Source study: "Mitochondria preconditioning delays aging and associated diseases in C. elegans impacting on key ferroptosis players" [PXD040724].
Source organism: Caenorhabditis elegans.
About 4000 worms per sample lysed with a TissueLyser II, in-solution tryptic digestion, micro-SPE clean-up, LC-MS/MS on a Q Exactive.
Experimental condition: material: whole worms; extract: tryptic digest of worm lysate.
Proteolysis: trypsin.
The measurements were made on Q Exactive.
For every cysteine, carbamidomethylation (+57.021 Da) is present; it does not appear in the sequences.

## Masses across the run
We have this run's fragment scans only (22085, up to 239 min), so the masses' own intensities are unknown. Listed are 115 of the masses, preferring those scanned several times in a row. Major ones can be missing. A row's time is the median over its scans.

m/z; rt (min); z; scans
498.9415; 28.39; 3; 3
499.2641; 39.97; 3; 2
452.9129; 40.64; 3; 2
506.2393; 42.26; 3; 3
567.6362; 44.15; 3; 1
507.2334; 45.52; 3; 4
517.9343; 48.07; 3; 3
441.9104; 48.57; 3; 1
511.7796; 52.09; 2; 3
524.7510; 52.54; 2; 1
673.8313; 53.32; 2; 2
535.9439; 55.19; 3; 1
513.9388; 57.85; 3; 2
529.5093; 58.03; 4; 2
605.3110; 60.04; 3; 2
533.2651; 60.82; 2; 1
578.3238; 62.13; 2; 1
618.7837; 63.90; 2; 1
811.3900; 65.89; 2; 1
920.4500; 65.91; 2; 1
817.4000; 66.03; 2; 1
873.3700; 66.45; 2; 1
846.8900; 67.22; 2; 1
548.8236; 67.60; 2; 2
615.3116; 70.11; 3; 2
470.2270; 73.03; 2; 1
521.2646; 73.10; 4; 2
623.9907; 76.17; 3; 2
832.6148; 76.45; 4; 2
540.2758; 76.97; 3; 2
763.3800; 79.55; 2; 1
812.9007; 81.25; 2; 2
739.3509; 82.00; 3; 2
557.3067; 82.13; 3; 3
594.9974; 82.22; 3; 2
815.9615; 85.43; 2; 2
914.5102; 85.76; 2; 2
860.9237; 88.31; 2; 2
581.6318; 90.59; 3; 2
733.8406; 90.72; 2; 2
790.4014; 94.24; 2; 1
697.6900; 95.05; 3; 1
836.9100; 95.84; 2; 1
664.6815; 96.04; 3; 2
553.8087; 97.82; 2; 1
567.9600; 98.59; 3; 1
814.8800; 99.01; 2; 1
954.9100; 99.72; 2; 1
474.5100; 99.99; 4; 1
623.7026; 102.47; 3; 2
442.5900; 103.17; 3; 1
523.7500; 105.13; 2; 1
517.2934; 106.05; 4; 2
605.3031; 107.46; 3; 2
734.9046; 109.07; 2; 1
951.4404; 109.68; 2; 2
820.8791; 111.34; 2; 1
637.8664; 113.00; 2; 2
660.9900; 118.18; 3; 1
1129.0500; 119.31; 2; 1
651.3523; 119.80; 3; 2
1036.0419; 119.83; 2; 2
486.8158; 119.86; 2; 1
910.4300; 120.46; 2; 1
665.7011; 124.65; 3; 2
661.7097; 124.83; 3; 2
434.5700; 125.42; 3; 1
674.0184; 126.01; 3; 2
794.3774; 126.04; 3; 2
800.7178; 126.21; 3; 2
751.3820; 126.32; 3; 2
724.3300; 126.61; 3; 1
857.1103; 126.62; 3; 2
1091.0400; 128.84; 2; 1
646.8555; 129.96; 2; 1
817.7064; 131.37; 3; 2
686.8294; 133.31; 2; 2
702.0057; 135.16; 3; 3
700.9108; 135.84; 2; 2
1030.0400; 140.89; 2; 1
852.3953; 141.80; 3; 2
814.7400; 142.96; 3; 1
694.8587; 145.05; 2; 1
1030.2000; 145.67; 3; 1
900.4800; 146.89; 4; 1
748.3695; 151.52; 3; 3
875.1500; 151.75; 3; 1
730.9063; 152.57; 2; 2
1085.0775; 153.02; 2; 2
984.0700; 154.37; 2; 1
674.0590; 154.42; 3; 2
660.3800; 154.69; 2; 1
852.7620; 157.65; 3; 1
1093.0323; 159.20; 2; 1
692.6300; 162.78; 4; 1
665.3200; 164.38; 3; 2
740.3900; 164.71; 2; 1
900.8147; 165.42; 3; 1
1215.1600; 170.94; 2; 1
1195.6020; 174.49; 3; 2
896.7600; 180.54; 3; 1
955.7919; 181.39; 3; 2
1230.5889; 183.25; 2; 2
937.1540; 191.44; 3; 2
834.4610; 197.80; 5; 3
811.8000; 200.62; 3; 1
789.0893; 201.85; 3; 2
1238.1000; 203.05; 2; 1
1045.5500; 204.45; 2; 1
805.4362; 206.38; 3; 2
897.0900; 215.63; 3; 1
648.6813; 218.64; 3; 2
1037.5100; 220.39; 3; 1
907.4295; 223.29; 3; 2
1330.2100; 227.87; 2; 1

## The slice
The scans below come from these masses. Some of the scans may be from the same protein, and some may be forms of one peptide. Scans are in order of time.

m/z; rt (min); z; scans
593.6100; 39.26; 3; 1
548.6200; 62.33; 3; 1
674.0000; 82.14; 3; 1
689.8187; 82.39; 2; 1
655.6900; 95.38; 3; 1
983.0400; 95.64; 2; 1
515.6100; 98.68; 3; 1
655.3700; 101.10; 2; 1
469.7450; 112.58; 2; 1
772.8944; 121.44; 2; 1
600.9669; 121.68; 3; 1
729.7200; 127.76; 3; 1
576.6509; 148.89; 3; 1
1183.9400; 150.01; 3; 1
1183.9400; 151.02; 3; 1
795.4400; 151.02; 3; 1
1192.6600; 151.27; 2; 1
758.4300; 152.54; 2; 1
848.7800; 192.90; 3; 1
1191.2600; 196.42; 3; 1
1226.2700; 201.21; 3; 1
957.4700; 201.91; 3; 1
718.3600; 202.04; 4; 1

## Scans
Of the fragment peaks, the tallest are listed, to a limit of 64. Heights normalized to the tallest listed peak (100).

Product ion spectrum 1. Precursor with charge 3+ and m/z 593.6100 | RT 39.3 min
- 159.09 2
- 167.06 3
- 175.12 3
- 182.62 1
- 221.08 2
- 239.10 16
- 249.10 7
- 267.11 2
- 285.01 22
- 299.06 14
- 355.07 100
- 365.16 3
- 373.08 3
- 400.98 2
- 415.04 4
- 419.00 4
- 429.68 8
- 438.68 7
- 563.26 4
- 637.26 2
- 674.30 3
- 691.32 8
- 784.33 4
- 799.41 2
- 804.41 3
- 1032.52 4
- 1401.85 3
Annotation: [(175.12, "y1 +R"), (563.26, "y5"), (691.32, "y6 +Q"), (804.41, "y7 +L"), (1032.52, "y9 +EV"), (267.11, "b2 +EH"), (438.68, "b8^2"), (674.30, "y6-17"), (249.10, "b2-18"), (365.16, "b7-18^2"), (429.68, "b8-18^2")]
Suggested sequence: EHASGHQEVLQAAMDR
Probability correct: 90%

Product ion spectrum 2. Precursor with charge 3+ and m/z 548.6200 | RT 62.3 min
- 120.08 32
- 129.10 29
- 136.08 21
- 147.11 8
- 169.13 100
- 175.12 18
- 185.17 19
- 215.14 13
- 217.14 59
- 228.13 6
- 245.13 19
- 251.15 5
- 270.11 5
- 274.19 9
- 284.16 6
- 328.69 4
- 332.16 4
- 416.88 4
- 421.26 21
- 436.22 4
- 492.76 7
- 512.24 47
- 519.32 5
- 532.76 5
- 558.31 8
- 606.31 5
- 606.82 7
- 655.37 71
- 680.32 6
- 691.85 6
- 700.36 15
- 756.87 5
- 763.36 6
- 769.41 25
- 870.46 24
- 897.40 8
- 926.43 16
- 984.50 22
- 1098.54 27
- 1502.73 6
Annotation: [(175.12, "y1 +R"), (274.19, "y2 +V"), (421.26, "y3 +F"), (558.31, "y4 +H"), (655.37, "y5 +P"), (769.41, "y6 +N"), (870.46, "y7 +T"), (984.50, "y8 +N"), (492.76, "y8^2"), (1098.54, "y9 +N"), (606.31, "y10^2 +L"), (700.36, "y12^2 +ST"), (245.13, "b2 +LM"), (332.16, "b3 +S"), (691.85, "y12-17^2"), (756.87, "y13-18^2"), (217.14, "a2"), (215.14, "TL internal"), (228.13, "LN internal"), (120.08, "F immonium"), (606.82, "y10^2 M+1")]
Suggested sequence: LMSTLNNTNPHFVR
Probability correct: 90%

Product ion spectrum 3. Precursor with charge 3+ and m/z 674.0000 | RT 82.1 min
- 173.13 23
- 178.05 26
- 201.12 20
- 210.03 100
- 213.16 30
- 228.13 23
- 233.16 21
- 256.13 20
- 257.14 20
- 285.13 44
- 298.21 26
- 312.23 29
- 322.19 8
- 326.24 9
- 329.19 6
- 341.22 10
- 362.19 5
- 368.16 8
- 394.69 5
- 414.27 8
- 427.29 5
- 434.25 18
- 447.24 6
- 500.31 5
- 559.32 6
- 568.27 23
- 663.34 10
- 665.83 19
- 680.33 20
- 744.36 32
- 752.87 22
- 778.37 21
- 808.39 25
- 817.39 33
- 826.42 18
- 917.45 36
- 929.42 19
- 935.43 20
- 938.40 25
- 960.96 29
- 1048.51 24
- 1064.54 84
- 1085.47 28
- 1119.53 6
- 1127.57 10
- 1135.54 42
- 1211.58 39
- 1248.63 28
Annotation: [(434.25, "y3 +KMR"), (935.43, "y7"), (1048.51, "y8 +L"), (1135.54, "y9 +S"), (568.27, "y9^2"), (1248.63, "y10 +L"), (752.87, "y12^2 +QQ"), (817.39, "y13^2 +E"), (917.45, "y15^2 +SL"), (960.96, "y16^2 +S"), (394.69, "y6-18^2"), (680.33, "y11-17^2"), (744.36, "y12-17^2"), (808.39, "y13-18^2"), (256.13, "b3-18")]
Suggested sequence: VSSLEQQLSLEEQDKMR
Probability correct: 90%

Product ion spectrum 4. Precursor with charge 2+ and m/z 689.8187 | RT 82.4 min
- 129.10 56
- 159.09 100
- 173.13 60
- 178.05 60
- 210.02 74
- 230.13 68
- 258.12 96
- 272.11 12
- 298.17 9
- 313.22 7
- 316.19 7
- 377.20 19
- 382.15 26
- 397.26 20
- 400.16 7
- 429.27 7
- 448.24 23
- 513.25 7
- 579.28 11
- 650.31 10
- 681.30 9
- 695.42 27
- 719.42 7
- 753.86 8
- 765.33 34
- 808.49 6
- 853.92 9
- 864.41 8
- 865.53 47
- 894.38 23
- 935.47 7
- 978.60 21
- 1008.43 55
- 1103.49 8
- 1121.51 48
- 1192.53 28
Annotation: [(377.20, "y3 +TEK"), (448.24, "y4 +A"), (579.28, "y5 +M"), (650.31, "y6 +A"), (765.33, "y7 +D"), (894.38, "y8 +E"), (1008.43, "y9 +N"), (1121.51, "y10 +L"), (1192.53, "y11 +A"), (258.12, "b2 +WA"), (1103.49, "b10"), (129.10, "y1-18"), (230.13, "a2"), (681.30, "precursor-17^2"), (159.09, "W immonium")]
Suggested sequence: WALNEDAMATEK
Probability correct: 99%

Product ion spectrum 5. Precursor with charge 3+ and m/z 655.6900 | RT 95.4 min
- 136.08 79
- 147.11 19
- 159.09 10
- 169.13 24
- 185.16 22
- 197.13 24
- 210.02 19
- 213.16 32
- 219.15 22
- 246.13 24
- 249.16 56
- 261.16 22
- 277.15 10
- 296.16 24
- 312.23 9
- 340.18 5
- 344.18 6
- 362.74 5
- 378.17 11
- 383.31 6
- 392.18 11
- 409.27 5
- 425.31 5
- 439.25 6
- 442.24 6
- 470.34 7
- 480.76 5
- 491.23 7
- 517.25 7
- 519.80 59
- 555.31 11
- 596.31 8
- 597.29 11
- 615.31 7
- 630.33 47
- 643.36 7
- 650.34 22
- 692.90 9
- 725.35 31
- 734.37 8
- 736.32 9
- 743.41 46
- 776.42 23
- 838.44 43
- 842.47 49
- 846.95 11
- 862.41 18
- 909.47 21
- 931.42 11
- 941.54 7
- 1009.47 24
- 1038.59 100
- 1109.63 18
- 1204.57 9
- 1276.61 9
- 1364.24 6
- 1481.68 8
Annotation: [(147.11, "y1 +K"), (442.24, "y4 +SHA"), (630.33, "y6 +ST"), (743.41, "y7 +L"), (842.47, "y8 +V"), (941.54, "y9 +V"), (1038.59, "y10 +P"), (519.80, "y10^2"), (1109.63, "y11 +A"), (555.31, "y11^2"), (296.16, "b3-17"), (596.31, "b6-18"), (597.29, "b6-17"), (725.35, "b7-18"), (838.44, "b8-18"), (909.47, "b9-18"), (169.13, "PV-28 internal"), (185.16, "VL-28 internal"), (197.13, "PV internal"), (213.16, "VL internal"), (312.23, "VVL internal"), (344.18, "TEL internal")]
Suggested sequence: QLAAETELAPVVLSTSHAK
Probability correct: 90%

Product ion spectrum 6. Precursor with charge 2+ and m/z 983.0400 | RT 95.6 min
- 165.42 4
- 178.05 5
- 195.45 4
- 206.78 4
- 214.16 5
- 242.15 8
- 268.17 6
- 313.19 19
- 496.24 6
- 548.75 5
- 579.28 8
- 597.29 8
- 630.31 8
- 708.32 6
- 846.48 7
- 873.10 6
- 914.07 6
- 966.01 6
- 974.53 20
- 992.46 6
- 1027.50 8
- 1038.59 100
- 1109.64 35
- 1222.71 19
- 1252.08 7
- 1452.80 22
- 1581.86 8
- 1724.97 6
Annotation: [(630.31, "y6"), (1038.59, "y10"), (1109.64, "y11 +A"), (1222.71, "y12 +L"), (1452.80, "y14 +TE"), (1581.86, "y15 +E"), (242.15, "b2 +QL"), (313.19, "b3 +A"), (496.24, "b5-17"), (597.29, "b6-17"), (214.16, "a2"), (974.53, "precursor-17^2"), (268.17, "APV internal")]
Suggested sequence: QLAAETELAPVVLSTSHAK
Probability correct: 90%

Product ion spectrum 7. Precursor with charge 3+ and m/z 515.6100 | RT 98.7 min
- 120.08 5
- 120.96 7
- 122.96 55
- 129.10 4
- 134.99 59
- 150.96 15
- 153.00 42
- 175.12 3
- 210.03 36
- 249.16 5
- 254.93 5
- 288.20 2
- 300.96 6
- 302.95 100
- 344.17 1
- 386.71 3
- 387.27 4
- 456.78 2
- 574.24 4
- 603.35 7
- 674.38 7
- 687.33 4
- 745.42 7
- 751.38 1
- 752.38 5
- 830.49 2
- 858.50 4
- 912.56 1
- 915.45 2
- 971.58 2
Annotation: [(175.12, "y1 +R"), (288.20, "y2 +I"), (387.27, "y3 +V"), (603.35, "y5 +SE"), (674.38, "y6 +A"), (745.42, "y7 +A"), (858.50, "y8 +I"), (971.58, "y9 +L"), (574.24, "b4"), (687.33, "b5 +L"), (344.17, "b5^2")]
Suggested sequence: YCIHLIAASEVIR
Probability correct: 90%

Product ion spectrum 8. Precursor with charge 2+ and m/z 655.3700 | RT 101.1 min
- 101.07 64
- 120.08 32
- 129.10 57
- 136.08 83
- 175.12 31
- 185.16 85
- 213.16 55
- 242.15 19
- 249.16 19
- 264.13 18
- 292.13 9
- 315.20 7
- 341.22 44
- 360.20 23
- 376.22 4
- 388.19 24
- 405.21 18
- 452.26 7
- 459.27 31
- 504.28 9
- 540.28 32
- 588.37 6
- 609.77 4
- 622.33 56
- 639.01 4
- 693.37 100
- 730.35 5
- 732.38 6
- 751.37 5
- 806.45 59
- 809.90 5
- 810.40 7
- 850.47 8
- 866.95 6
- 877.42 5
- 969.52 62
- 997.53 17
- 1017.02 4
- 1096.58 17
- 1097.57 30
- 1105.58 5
Annotation: [(175.12, "y1 +R"), (360.20, "y3 +AN"), (459.27, "y4 +V"), (622.33, "y5 +Y"), (693.37, "y6 +A"), (806.45, "y7 +L"), (969.52, "y8 +Y"), (1097.57, "y9 +Q"), (213.16, "b2 +VI"), (341.22, "b3 +Q"), (504.28, "b4 +Y"), (185.16, "a2"), (242.15, "IQ internal"), (264.13, "QY-28 internal"), (292.13, "QY internal"), (405.21, "IQY internal"), (101.07, "Q immonium"), (136.08, "Y immonium")]
Suggested sequence: VIQYLAYVANR
Probability correct: 99%

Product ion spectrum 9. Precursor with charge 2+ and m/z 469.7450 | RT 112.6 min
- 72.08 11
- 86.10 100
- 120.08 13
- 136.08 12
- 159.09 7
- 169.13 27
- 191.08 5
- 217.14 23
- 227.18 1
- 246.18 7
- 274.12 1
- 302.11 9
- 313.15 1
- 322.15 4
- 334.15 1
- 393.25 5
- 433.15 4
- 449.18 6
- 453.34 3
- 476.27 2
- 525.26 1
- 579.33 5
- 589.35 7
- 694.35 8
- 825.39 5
Annotation: [(246.18, "y2 +VK"), (393.25, "y3 +F"), (579.33, "y4 +W"), (694.35, "y5 +D"), (825.39, "y6 +M"), (217.14, "a2"), (274.12, "DW-28 internal"), (302.11, "DW internal"), (334.15, "WF internal"), (433.15, "MDW internal"), (449.18, "DWF internal"), (72.08, "V immonium"), (86.10, "L/I immonium"), (120.08, "F immonium"), (159.09, "W immonium")]
Suggested sequence: IMDWFVK
Probability correct: 99%

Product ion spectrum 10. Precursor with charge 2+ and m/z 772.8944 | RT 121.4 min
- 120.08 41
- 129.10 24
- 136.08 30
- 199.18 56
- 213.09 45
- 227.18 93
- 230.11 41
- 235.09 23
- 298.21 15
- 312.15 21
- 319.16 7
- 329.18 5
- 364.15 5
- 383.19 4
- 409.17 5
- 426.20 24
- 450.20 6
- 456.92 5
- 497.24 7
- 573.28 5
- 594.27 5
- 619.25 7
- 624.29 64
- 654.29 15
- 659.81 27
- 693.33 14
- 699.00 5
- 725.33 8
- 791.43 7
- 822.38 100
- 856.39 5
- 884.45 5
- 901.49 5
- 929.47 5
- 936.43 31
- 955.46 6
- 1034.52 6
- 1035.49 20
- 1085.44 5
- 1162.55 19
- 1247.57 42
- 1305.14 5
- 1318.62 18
Annotation: [(319.16, "y3 +DGK"), (450.20, "y4 +M"), (654.29, "y6 +GF"), (725.33, "y7 +A"), (822.38, "y8 +P"), (936.43, "y9 +N"), (1035.49, "y10 +V"), (1247.57, "y12 +PD"), (624.29, "y12^2"), (1318.62, "y13 +A"), (659.81, "y13^2"), (227.18, "b2 +LL"), (298.21, "b3 +A"), (129.10, "y1-18"), (199.18, "a2"), (213.09, "PD internal"), (312.15, "PDV internal"), (383.19, "APDV internal"), (426.20, "PDVN internal"), (619.25, "PAGFMD internal"), (120.08, "F immonium")]
Suggested sequence: LLAPDVNPAGFMDGK
Probability correct: 99%

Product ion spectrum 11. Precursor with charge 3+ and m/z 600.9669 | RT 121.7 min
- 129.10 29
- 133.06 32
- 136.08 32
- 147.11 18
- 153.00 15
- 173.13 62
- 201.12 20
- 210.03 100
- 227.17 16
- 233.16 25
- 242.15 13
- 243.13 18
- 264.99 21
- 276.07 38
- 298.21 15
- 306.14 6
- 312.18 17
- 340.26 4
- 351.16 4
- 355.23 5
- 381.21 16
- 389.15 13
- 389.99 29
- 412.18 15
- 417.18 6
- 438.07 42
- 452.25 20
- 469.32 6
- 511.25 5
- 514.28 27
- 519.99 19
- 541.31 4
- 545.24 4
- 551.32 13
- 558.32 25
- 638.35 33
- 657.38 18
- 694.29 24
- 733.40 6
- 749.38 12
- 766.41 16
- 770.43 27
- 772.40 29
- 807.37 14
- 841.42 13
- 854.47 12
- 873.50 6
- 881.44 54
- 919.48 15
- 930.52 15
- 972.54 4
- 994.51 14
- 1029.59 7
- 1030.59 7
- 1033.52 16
Annotation: [(147.11, "y1 +K"), (381.21, "y3 +YA"), (452.25, "y4 +A"), (551.32, "y5 +V"), (638.35, "y6 +S"), (766.41, "y7 +Q"), (881.44, "y8 +D"), (994.51, "y9 +I"), (389.15, "b3 +MEQ"), (694.29, "b6 +YAA"), (807.37, "b7 +L"), (129.10, "y1-18"), (201.12, "y2-17"), (749.38, "y7-17"), (298.21, "ALI internal"), (306.14, "YAA internal"), (136.08, "Y immonium")]
Suggested sequence: MEQYAALIDQSVAYAK
Probability correct: 99%

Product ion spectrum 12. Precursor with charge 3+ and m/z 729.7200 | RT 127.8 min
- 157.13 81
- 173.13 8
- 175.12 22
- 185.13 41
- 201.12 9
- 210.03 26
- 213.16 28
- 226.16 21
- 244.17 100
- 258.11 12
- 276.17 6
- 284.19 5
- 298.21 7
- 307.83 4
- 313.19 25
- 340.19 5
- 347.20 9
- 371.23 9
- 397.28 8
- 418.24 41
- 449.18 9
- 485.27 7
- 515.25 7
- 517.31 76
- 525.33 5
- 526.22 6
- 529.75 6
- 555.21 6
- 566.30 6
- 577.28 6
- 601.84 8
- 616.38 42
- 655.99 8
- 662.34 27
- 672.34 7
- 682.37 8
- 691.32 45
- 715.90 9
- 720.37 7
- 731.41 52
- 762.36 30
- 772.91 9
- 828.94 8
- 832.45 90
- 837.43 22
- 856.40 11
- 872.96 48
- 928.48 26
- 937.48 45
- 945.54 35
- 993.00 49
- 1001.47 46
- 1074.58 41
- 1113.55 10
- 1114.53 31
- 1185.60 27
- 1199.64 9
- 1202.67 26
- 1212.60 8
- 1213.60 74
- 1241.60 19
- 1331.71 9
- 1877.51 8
Annotation: [(175.12, "y1 +R"), (276.17, "y2 +T"), (347.20, "y3 +A"), (418.24, "y4 +A"), (517.31, "y5 +V"), (616.38, "y6 +V"), (731.41, "y7 +D"), (832.45, "y8 +T"), (945.54, "y9 +L"), (1074.58, "y10 +E"), (1202.67, "y11 +K"), (601.84, "y11^2"), (772.91, "y14^2 +DVQ"), (837.43, "y15^2 +E"), (872.96, "y16^2 +A"), (937.48, "y17^2 +E"), (185.13, "b2 +AI"), (313.19, "b3 +Q"), (856.40, "b8"), (1241.60, "b11 +QKE"), (828.94, "y15-17^2"), (928.48, "y17-18^2"), (993.00, "y18-17^2"), (157.13, "a2"), (1213.60, "a11"), (258.11, "QE internal"), (371.23, "KEL internal"), (485.27, "VQKE internal")]
Suggested sequence: AIQEAEDVQKELTDVVAATR at M+1
Probability correct: 99%

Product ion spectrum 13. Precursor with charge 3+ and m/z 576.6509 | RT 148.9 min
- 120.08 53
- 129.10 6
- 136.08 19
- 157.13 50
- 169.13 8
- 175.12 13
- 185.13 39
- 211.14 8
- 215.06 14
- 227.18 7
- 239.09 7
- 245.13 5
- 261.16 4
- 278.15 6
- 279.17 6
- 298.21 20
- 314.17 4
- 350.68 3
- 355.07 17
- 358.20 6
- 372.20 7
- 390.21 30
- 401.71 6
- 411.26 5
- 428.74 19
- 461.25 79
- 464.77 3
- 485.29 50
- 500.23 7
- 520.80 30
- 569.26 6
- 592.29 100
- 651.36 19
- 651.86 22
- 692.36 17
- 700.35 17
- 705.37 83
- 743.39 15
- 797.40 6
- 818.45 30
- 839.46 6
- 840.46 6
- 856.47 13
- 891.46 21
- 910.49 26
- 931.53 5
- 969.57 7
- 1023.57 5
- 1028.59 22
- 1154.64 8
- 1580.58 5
Annotation: [(175.12, "y1 +R"), (390.21, "y3 +TN"), (461.25, "y4 +A"), (592.29, "y5 +M"), (705.37, "y6 +I"), (818.45, "y7 +I"), (931.53, "y8 +L"), (1028.59, "y9 +P"), (185.13, "b2 +AI"), (314.17, "b3 +E"), (500.23, "b5 +GE"), (700.35, "b7 +LS"), (797.40, "b8 +P"), (910.49, "b9 +L"), (1023.57, "b10 +I"), (372.20, "y3-18"), (157.13, "a2"), (211.14, "PL internal"), (227.18, "LI internal"), (245.13, "IM internal"), (411.26, "LSPL internal")]
Suggested sequence: AIEGELSPLIIMATNR
Probability correct: 99%

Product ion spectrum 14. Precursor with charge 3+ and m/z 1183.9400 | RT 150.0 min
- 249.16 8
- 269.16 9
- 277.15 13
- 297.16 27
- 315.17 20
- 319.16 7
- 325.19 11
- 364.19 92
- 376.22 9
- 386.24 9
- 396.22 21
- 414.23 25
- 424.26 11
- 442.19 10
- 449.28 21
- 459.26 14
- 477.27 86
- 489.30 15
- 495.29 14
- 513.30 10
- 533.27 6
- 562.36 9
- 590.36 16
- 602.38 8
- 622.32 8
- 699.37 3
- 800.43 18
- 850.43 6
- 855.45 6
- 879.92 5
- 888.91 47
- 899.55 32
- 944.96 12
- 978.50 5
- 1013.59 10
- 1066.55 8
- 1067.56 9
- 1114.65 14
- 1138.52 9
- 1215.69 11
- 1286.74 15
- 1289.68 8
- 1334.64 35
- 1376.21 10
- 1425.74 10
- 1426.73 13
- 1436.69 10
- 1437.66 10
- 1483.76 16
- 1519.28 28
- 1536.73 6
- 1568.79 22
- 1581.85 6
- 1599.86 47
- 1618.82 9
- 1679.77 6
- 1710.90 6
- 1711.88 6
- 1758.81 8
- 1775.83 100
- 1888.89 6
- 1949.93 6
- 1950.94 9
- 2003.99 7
Annotation: [(376.22, "y4"), (489.30, "y5 +L"), (602.38, "y6 +I"), (899.55, "y9 +PSL"), (1013.59, "y10 +N"), (1114.65, "y11 +T"), (1215.69, "y12 +T"), (1286.74, "y13 +A"), (1599.86, "y16 +PTD"), (2003.99, "y19 +EFQ"), (1066.55, "y20^2 +K"), (1289.68, "y24^2"), (1483.76, "y28^2"), (1519.28, "y29^2 +A"), (1568.79, "y30^2 +V"), (315.17, "b4"), (414.23, "b5 +V"), (513.30, "b6 +V"), (699.37, "b8 +AD"), (800.43, "b9 +T"), (1950.94, "b19"), (1581.85, "y16-18"), (1710.90, "y17-17"), (855.45, "y17-18^2"), (297.16, "b4-18"), (396.22, "b5-18"), (495.29, "b6-18"), (386.24, "a5"), (442.19, "QPTD internal"), (533.27, "KEFQ internal")]
Suggested sequence: GASVVVADTGDFN(+0.98)AIKEFQPTDATTNPSLILAASK
Probability correct: 70%
Other possibilities: GASVVVADTGDFNAIKEFQ(+0.98)PTDATTNPSLILAASK 20%
Same sequence; the site is what is uncertain.

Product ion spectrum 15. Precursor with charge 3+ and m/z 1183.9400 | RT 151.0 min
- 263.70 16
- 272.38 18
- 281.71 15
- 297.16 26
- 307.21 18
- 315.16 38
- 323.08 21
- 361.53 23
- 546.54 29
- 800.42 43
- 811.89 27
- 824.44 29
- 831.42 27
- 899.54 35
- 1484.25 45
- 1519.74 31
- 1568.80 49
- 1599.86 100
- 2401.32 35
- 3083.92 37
Annotation: [(899.54, "y9"), (1599.86, "y16"), (1568.80, "y30^2"), (315.16, "b4"), (800.42, "b9"), (297.16, "b4-18")]
Suggested sequence: GASVVVADTGDFN(+0.98)AIKEFQPTDATTNPSLILAASK
Probability correct: 35%
Other possibilities: GASVVVADTGDFNAIKEFQPTDATTNPSLILAASK at M+1 15%; GASVVVADTGDFNAIKEFQ(+0.98)PTDATTNPSLILAASK 5%
The 1 Da shift has two readings: isotope or deamidation.

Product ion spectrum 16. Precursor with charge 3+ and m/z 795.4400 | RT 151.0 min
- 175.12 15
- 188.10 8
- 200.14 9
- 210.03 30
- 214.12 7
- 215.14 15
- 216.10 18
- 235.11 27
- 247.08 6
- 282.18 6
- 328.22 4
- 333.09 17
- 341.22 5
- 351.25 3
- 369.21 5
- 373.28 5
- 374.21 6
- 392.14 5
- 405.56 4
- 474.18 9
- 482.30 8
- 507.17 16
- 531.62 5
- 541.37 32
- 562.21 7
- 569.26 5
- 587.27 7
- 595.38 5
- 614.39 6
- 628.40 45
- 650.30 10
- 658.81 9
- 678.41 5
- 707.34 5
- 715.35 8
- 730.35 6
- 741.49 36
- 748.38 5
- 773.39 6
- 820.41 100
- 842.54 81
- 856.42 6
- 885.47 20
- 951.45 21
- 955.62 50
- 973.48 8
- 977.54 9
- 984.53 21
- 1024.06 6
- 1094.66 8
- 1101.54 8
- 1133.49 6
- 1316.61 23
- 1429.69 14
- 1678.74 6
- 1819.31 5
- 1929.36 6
Annotation: [(373.28, "y3 +LLK"), (541.37, "y5 +PA"), (628.40, "y6 +S"), (741.49, "y7 +I"), (842.54, "y8 +T"), (955.62, "y9 +L"), (216.10, "b2 +NT"), (474.18, "b4 +EE"), (587.27, "b5 +I"), (715.35, "b6 +K"), (885.47, "b8 +GL"), (984.53, "b9 +V"), (1316.61, "b12 +GCD"), (658.81, "b12^2"), (1429.69, "b13 +L"), (569.26, "b5-18"), (650.30, "b12-17^2"), (188.10, "a2"), (215.14, "LT internal"), (282.18, "PAL internal"), (328.22, "LLT internal"), (333.09, "GCD internal"), (369.21, "ISPA internal")]
Suggested sequence: NTEEIKGLVGCDLLTISPALLK
Probability correct: 99%

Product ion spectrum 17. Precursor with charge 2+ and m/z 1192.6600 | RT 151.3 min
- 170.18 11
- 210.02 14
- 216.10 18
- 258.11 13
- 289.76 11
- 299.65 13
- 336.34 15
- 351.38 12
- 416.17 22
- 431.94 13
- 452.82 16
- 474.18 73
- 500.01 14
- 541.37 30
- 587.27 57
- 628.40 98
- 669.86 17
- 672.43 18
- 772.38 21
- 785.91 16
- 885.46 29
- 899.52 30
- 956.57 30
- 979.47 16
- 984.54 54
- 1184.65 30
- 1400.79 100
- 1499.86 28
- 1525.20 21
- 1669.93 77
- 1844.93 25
Same neutral mass as scan 16, at another charge and at about the same time. Recurring here: that scan's b2, b4, b5, b8, b9, y5 and y6.
Annotation: [(541.37, "y5"), (628.40, "y6 +S"), (1400.79, "y13"), (1499.86, "y14 +V"), (1669.93, "y16 +GL"), (899.52, "y17^2 +K"), (216.10, "b2 +NT"), (474.18, "b4 +EE"), (587.27, "b5 +I"), (772.38, "b7 +KG"), (885.46, "b8 +L"), (984.54, "b9 +V")]
Suggested sequence: NTEEIKGLVGCDLLTISPALLK
Probability correct: 90%

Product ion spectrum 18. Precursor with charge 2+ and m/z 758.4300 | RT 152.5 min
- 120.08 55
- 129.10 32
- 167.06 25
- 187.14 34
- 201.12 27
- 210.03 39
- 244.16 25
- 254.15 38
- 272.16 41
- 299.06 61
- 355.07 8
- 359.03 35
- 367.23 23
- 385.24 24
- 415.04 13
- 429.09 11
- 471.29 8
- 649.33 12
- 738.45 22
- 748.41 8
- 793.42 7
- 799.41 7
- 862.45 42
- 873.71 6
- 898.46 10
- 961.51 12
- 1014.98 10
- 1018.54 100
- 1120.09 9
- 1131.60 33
Annotation: [(649.33, "y5"), (748.41, "y6 +V"), (862.45, "y7 +N"), (961.51, "y8 +V"), (1018.54, "y9 +G"), (1131.60, "y10 +L"), (272.16, "b3 +IAS"), (385.24, "b4 +L"), (254.15, "b3-18"), (367.23, "b4-18"), (244.16, "a3"), (201.12, "SL internal")]
Suggested sequence: IASLLGVNVTELMR
Probability correct: 99%

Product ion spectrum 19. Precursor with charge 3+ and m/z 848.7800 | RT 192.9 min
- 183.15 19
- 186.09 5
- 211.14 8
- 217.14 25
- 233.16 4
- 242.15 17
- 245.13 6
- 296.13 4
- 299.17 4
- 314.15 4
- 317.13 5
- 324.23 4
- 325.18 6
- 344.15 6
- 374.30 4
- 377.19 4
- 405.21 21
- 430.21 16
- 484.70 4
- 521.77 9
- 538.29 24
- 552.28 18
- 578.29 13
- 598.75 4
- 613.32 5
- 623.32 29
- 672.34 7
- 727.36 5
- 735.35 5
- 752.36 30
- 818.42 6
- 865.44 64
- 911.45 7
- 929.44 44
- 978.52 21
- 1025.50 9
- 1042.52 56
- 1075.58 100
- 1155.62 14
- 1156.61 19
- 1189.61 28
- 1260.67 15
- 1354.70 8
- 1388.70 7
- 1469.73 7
Annotation: [(405.21, "y4"), (552.28, "y5 +F"), (623.32, "y6 +A"), (752.36, "y7 +E"), (865.44, "y8 +L"), (978.52, "y9 +I"), (1075.58, "y10 +P"), (538.29, "y10^2"), (1189.61, "y11 +N"), (1260.67, "y12 +A"), (1388.70, "y13 +Q"), (245.13, "b2 +IM"), (430.21, "b4 +GQ"), (672.34, "b6 +LE"), (929.44, "b8 +EQ"), (1042.52, "b9 +L"), (1155.62, "b10 +L"), (1354.70, "b12 +QA"), (1025.50, "b9-17"), (217.14, "a2"), (183.15, "PI-28 internal"), (186.09, "GQ internal"), (211.14, "PI internal"), (242.15, "QL internal"), (299.17, "GQL internal"), (314.15, "QAN internal"), (317.13, "MGQ internal"), (324.23, "PIL internal"), (325.18, "NPI internal"), (1156.61, "b10 M+1")]
Suggested sequence: IMGQLEEQLLQANPILEAFGNSK at M+1
Probability correct: 99%

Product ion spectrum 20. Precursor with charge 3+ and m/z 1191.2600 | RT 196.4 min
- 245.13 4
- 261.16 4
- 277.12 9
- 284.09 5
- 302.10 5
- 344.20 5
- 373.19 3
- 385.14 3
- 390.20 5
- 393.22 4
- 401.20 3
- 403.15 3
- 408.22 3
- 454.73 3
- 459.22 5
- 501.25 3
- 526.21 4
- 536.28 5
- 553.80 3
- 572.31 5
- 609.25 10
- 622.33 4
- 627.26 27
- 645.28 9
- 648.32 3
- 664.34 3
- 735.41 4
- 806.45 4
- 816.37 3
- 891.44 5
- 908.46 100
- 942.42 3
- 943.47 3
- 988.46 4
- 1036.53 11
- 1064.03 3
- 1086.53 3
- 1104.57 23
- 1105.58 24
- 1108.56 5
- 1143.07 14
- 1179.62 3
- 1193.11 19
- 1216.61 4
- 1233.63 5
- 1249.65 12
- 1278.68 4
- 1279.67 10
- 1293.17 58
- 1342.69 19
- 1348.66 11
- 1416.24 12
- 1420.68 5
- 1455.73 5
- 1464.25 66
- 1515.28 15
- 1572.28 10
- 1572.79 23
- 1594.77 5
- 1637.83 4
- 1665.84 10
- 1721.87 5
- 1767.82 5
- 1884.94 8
Annotation: [(393.22, "y3 +AFR"), (622.33, "y5 +TQ"), (735.41, "y6 +L"), (806.45, "y7 +A"), (1036.53, "y9 +TE"), (1278.68, "y11 +NK"), (1721.87, "y15"), (1884.94, "y16 +Y"), (1064.03, "y18^2 +EI"), (1143.07, "y20^2 +AS"), (1464.25, "y26^2"), (1572.28, "y28^2 +DT"), (645.28, "b6"), (988.46, "b9 +PFV"), (1455.73, "y26-17^2"), (526.21, "b5-18"), (627.26, "b6-18"), (284.09, "GED-18 internal"), (302.10, "GED internal"), (344.20, "PFV internal"), (401.20, "ASEI internal"), (403.15, "GEDT internal"), (1572.79, "y28^2 M+1")]
Suggested sequence: ELGEDTPFVSIVASEIYSNEINKTEALTQAFR
Probability correct: 90%

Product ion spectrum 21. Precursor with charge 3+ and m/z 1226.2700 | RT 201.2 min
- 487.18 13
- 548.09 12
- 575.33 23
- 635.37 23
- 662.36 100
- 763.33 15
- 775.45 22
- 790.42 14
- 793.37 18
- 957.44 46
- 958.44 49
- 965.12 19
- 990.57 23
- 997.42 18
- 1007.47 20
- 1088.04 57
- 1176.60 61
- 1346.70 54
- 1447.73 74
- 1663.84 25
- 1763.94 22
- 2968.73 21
Annotation: [(575.33, "y5"), (662.36, "y6 +S"), (775.45, "y7 +I"), (1663.84, "y16"), (793.37, "b13^2"), (957.44, "b16^2 +EQA")]
Suggested sequence: HGIHCNMTLLFNFEQAVACAESGVTLISPFVGR at M+1
Probability correct: 60%

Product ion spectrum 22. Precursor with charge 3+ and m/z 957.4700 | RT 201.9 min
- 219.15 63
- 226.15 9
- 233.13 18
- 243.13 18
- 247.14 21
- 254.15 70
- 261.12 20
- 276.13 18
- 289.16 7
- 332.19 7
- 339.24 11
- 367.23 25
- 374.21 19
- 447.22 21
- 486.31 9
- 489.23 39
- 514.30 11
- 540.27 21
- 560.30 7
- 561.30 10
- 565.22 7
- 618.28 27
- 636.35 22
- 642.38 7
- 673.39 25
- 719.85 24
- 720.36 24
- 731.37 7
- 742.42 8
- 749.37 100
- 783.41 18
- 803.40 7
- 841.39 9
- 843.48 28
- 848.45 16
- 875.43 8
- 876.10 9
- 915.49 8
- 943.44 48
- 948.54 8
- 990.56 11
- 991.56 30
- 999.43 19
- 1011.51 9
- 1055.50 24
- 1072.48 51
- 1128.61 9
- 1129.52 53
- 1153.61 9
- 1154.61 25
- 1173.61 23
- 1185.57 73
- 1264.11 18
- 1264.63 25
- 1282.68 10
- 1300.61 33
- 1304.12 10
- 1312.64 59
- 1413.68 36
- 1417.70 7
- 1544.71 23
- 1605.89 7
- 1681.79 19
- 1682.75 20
Annotation: [(289.16, "y2 +NR"), (636.35, "y5 +SFL"), (783.41, "y6 +F"), (943.44, "y7 +C"), (1072.48, "y8 +E"), (1185.57, "y9 +I"), (1300.61, "y10 +D"), (1413.68, "y11 +L"), (1544.71, "y12 +M"), (1681.79, "y13 +H"), (841.39, "y13^2"), (1055.50, "y17^2"), (247.14, "b2 +FV"), (219.15, "a2"), (254.15, "VPG internal"), (367.23, "PGVL internal"), (514.30, "PGVLF internal")]
Suggested sequence: FVPGVLFIDEAHMLDIECFSFLNR at M+1
Probability correct: 98%

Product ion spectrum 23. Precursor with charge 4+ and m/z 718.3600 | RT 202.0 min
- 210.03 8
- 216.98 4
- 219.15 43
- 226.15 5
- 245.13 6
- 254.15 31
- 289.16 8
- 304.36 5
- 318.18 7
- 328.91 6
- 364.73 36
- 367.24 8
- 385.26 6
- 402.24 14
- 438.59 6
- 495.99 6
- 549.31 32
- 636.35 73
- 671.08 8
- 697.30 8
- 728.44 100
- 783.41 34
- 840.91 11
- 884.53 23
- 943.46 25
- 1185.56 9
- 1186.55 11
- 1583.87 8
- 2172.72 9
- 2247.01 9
Annotation: [(289.16, "y2 +NR"), (402.24, "y3 +L"), (549.31, "y4 +F"), (636.35, "y5 +S"), (783.41, "y6 +F"), (943.46, "y7 +C"), (1185.56, "y9 +IE"), (219.15, "a2"), (245.13, "ML internal"), (254.15, "VPG internal"), (367.24, "PGVL internal")]
Suggested sequence: FVPGVLFIDEAHMLDIECFSFLNR at M+1
Probability correct: 90%

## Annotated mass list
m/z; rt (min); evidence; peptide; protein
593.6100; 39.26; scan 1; EHASGHQEVLQAAMDR; tald-1
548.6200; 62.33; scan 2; LMSTLNNTNPHFVR; nmy-2
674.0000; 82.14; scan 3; VSSLEQQLSLEEQDKMR; nmy-2
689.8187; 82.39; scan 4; WALNEDAMATEK; tald-1
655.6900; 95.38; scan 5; QLAAETELAPVVLSTSHAK; tald-1
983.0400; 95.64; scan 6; QLAAETELAPVVLSTSHAK; tald-1
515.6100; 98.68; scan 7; YCIHLIAASEVIR; ruvb-2
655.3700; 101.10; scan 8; VIQYLAYVANR; nmy-2
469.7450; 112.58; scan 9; IMDWFVK; tald-1
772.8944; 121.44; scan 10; LLAPDVNPAGFMDGK; nmy-2
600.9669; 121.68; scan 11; MEQYAALIDQSVAYAK; tald-1
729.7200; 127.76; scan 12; AIQEAEDVQKELTDVVAATR at M+1; nmy-2
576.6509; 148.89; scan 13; AIEGELSPLIIMATNR; ruvb-2
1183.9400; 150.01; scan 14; GASVVVADTGDFN(+0.98)AIKEFQPTDATTNPSLILAASK (site uncertain); tald-1
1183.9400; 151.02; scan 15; GASVVVADTGDFN(+0.98)AIKEFQPTDATTNPSLILAASK (only a guess); tald-1, if the peptide is right
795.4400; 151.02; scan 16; NTEEIKGLVGCDLLTISPALLK; tald-1
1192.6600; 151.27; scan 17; NTEEIKGLVGCDLLTISPALLK; tald-1
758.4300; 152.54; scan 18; IASLLGVNVTELMR; nmy-2
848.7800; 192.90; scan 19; IMGQLEEQLLQANPILEAFGNSK at M+1; nmy-2
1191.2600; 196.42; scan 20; ELGEDTPFVSIVASEIYSNEINKTEALTQAFR; ruvb-2
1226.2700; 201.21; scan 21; HGIHCNMTLLFNFEQAVACAESGVTLISPFVGR at M+1 (uncertain); tald-1, if the peptide is right
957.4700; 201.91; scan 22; FVPGVLFIDEAHMLDIECFSFLNR at M+1; ruvb-2
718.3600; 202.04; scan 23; FVPGVLFIDEAHMLDIECFSFLNR at M+1; ruvb-2

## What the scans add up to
- Scans 1, 4, 5, 6, 9, 11, 14, 16 and 17: 7 peptides of Transaldolase (tald-1, Q966C7). These scans cover residues 9-75, 182-188, 229-269 and 285-296 of its 319 residues. Scans 15 and 21 may belong here too.
- Scans 2, 3, 8, 10, 12, 18 and 19: 7 peptides of Non-muscle myosin heavy chain II (nmy-2, Q22869). These scans cover residues 192-202, 221-243, 394-407, 673-686, 740-754, 1433-1452 and 1830-1846 of its 2003 residues.
- Scans 7, 13, 20, 22 and 23: 4 peptides of RuvB-like 2 (ruvb-2, Q9GZH2). These scans cover residues 89-120, 287-326 and 397-409 of its 448 residues.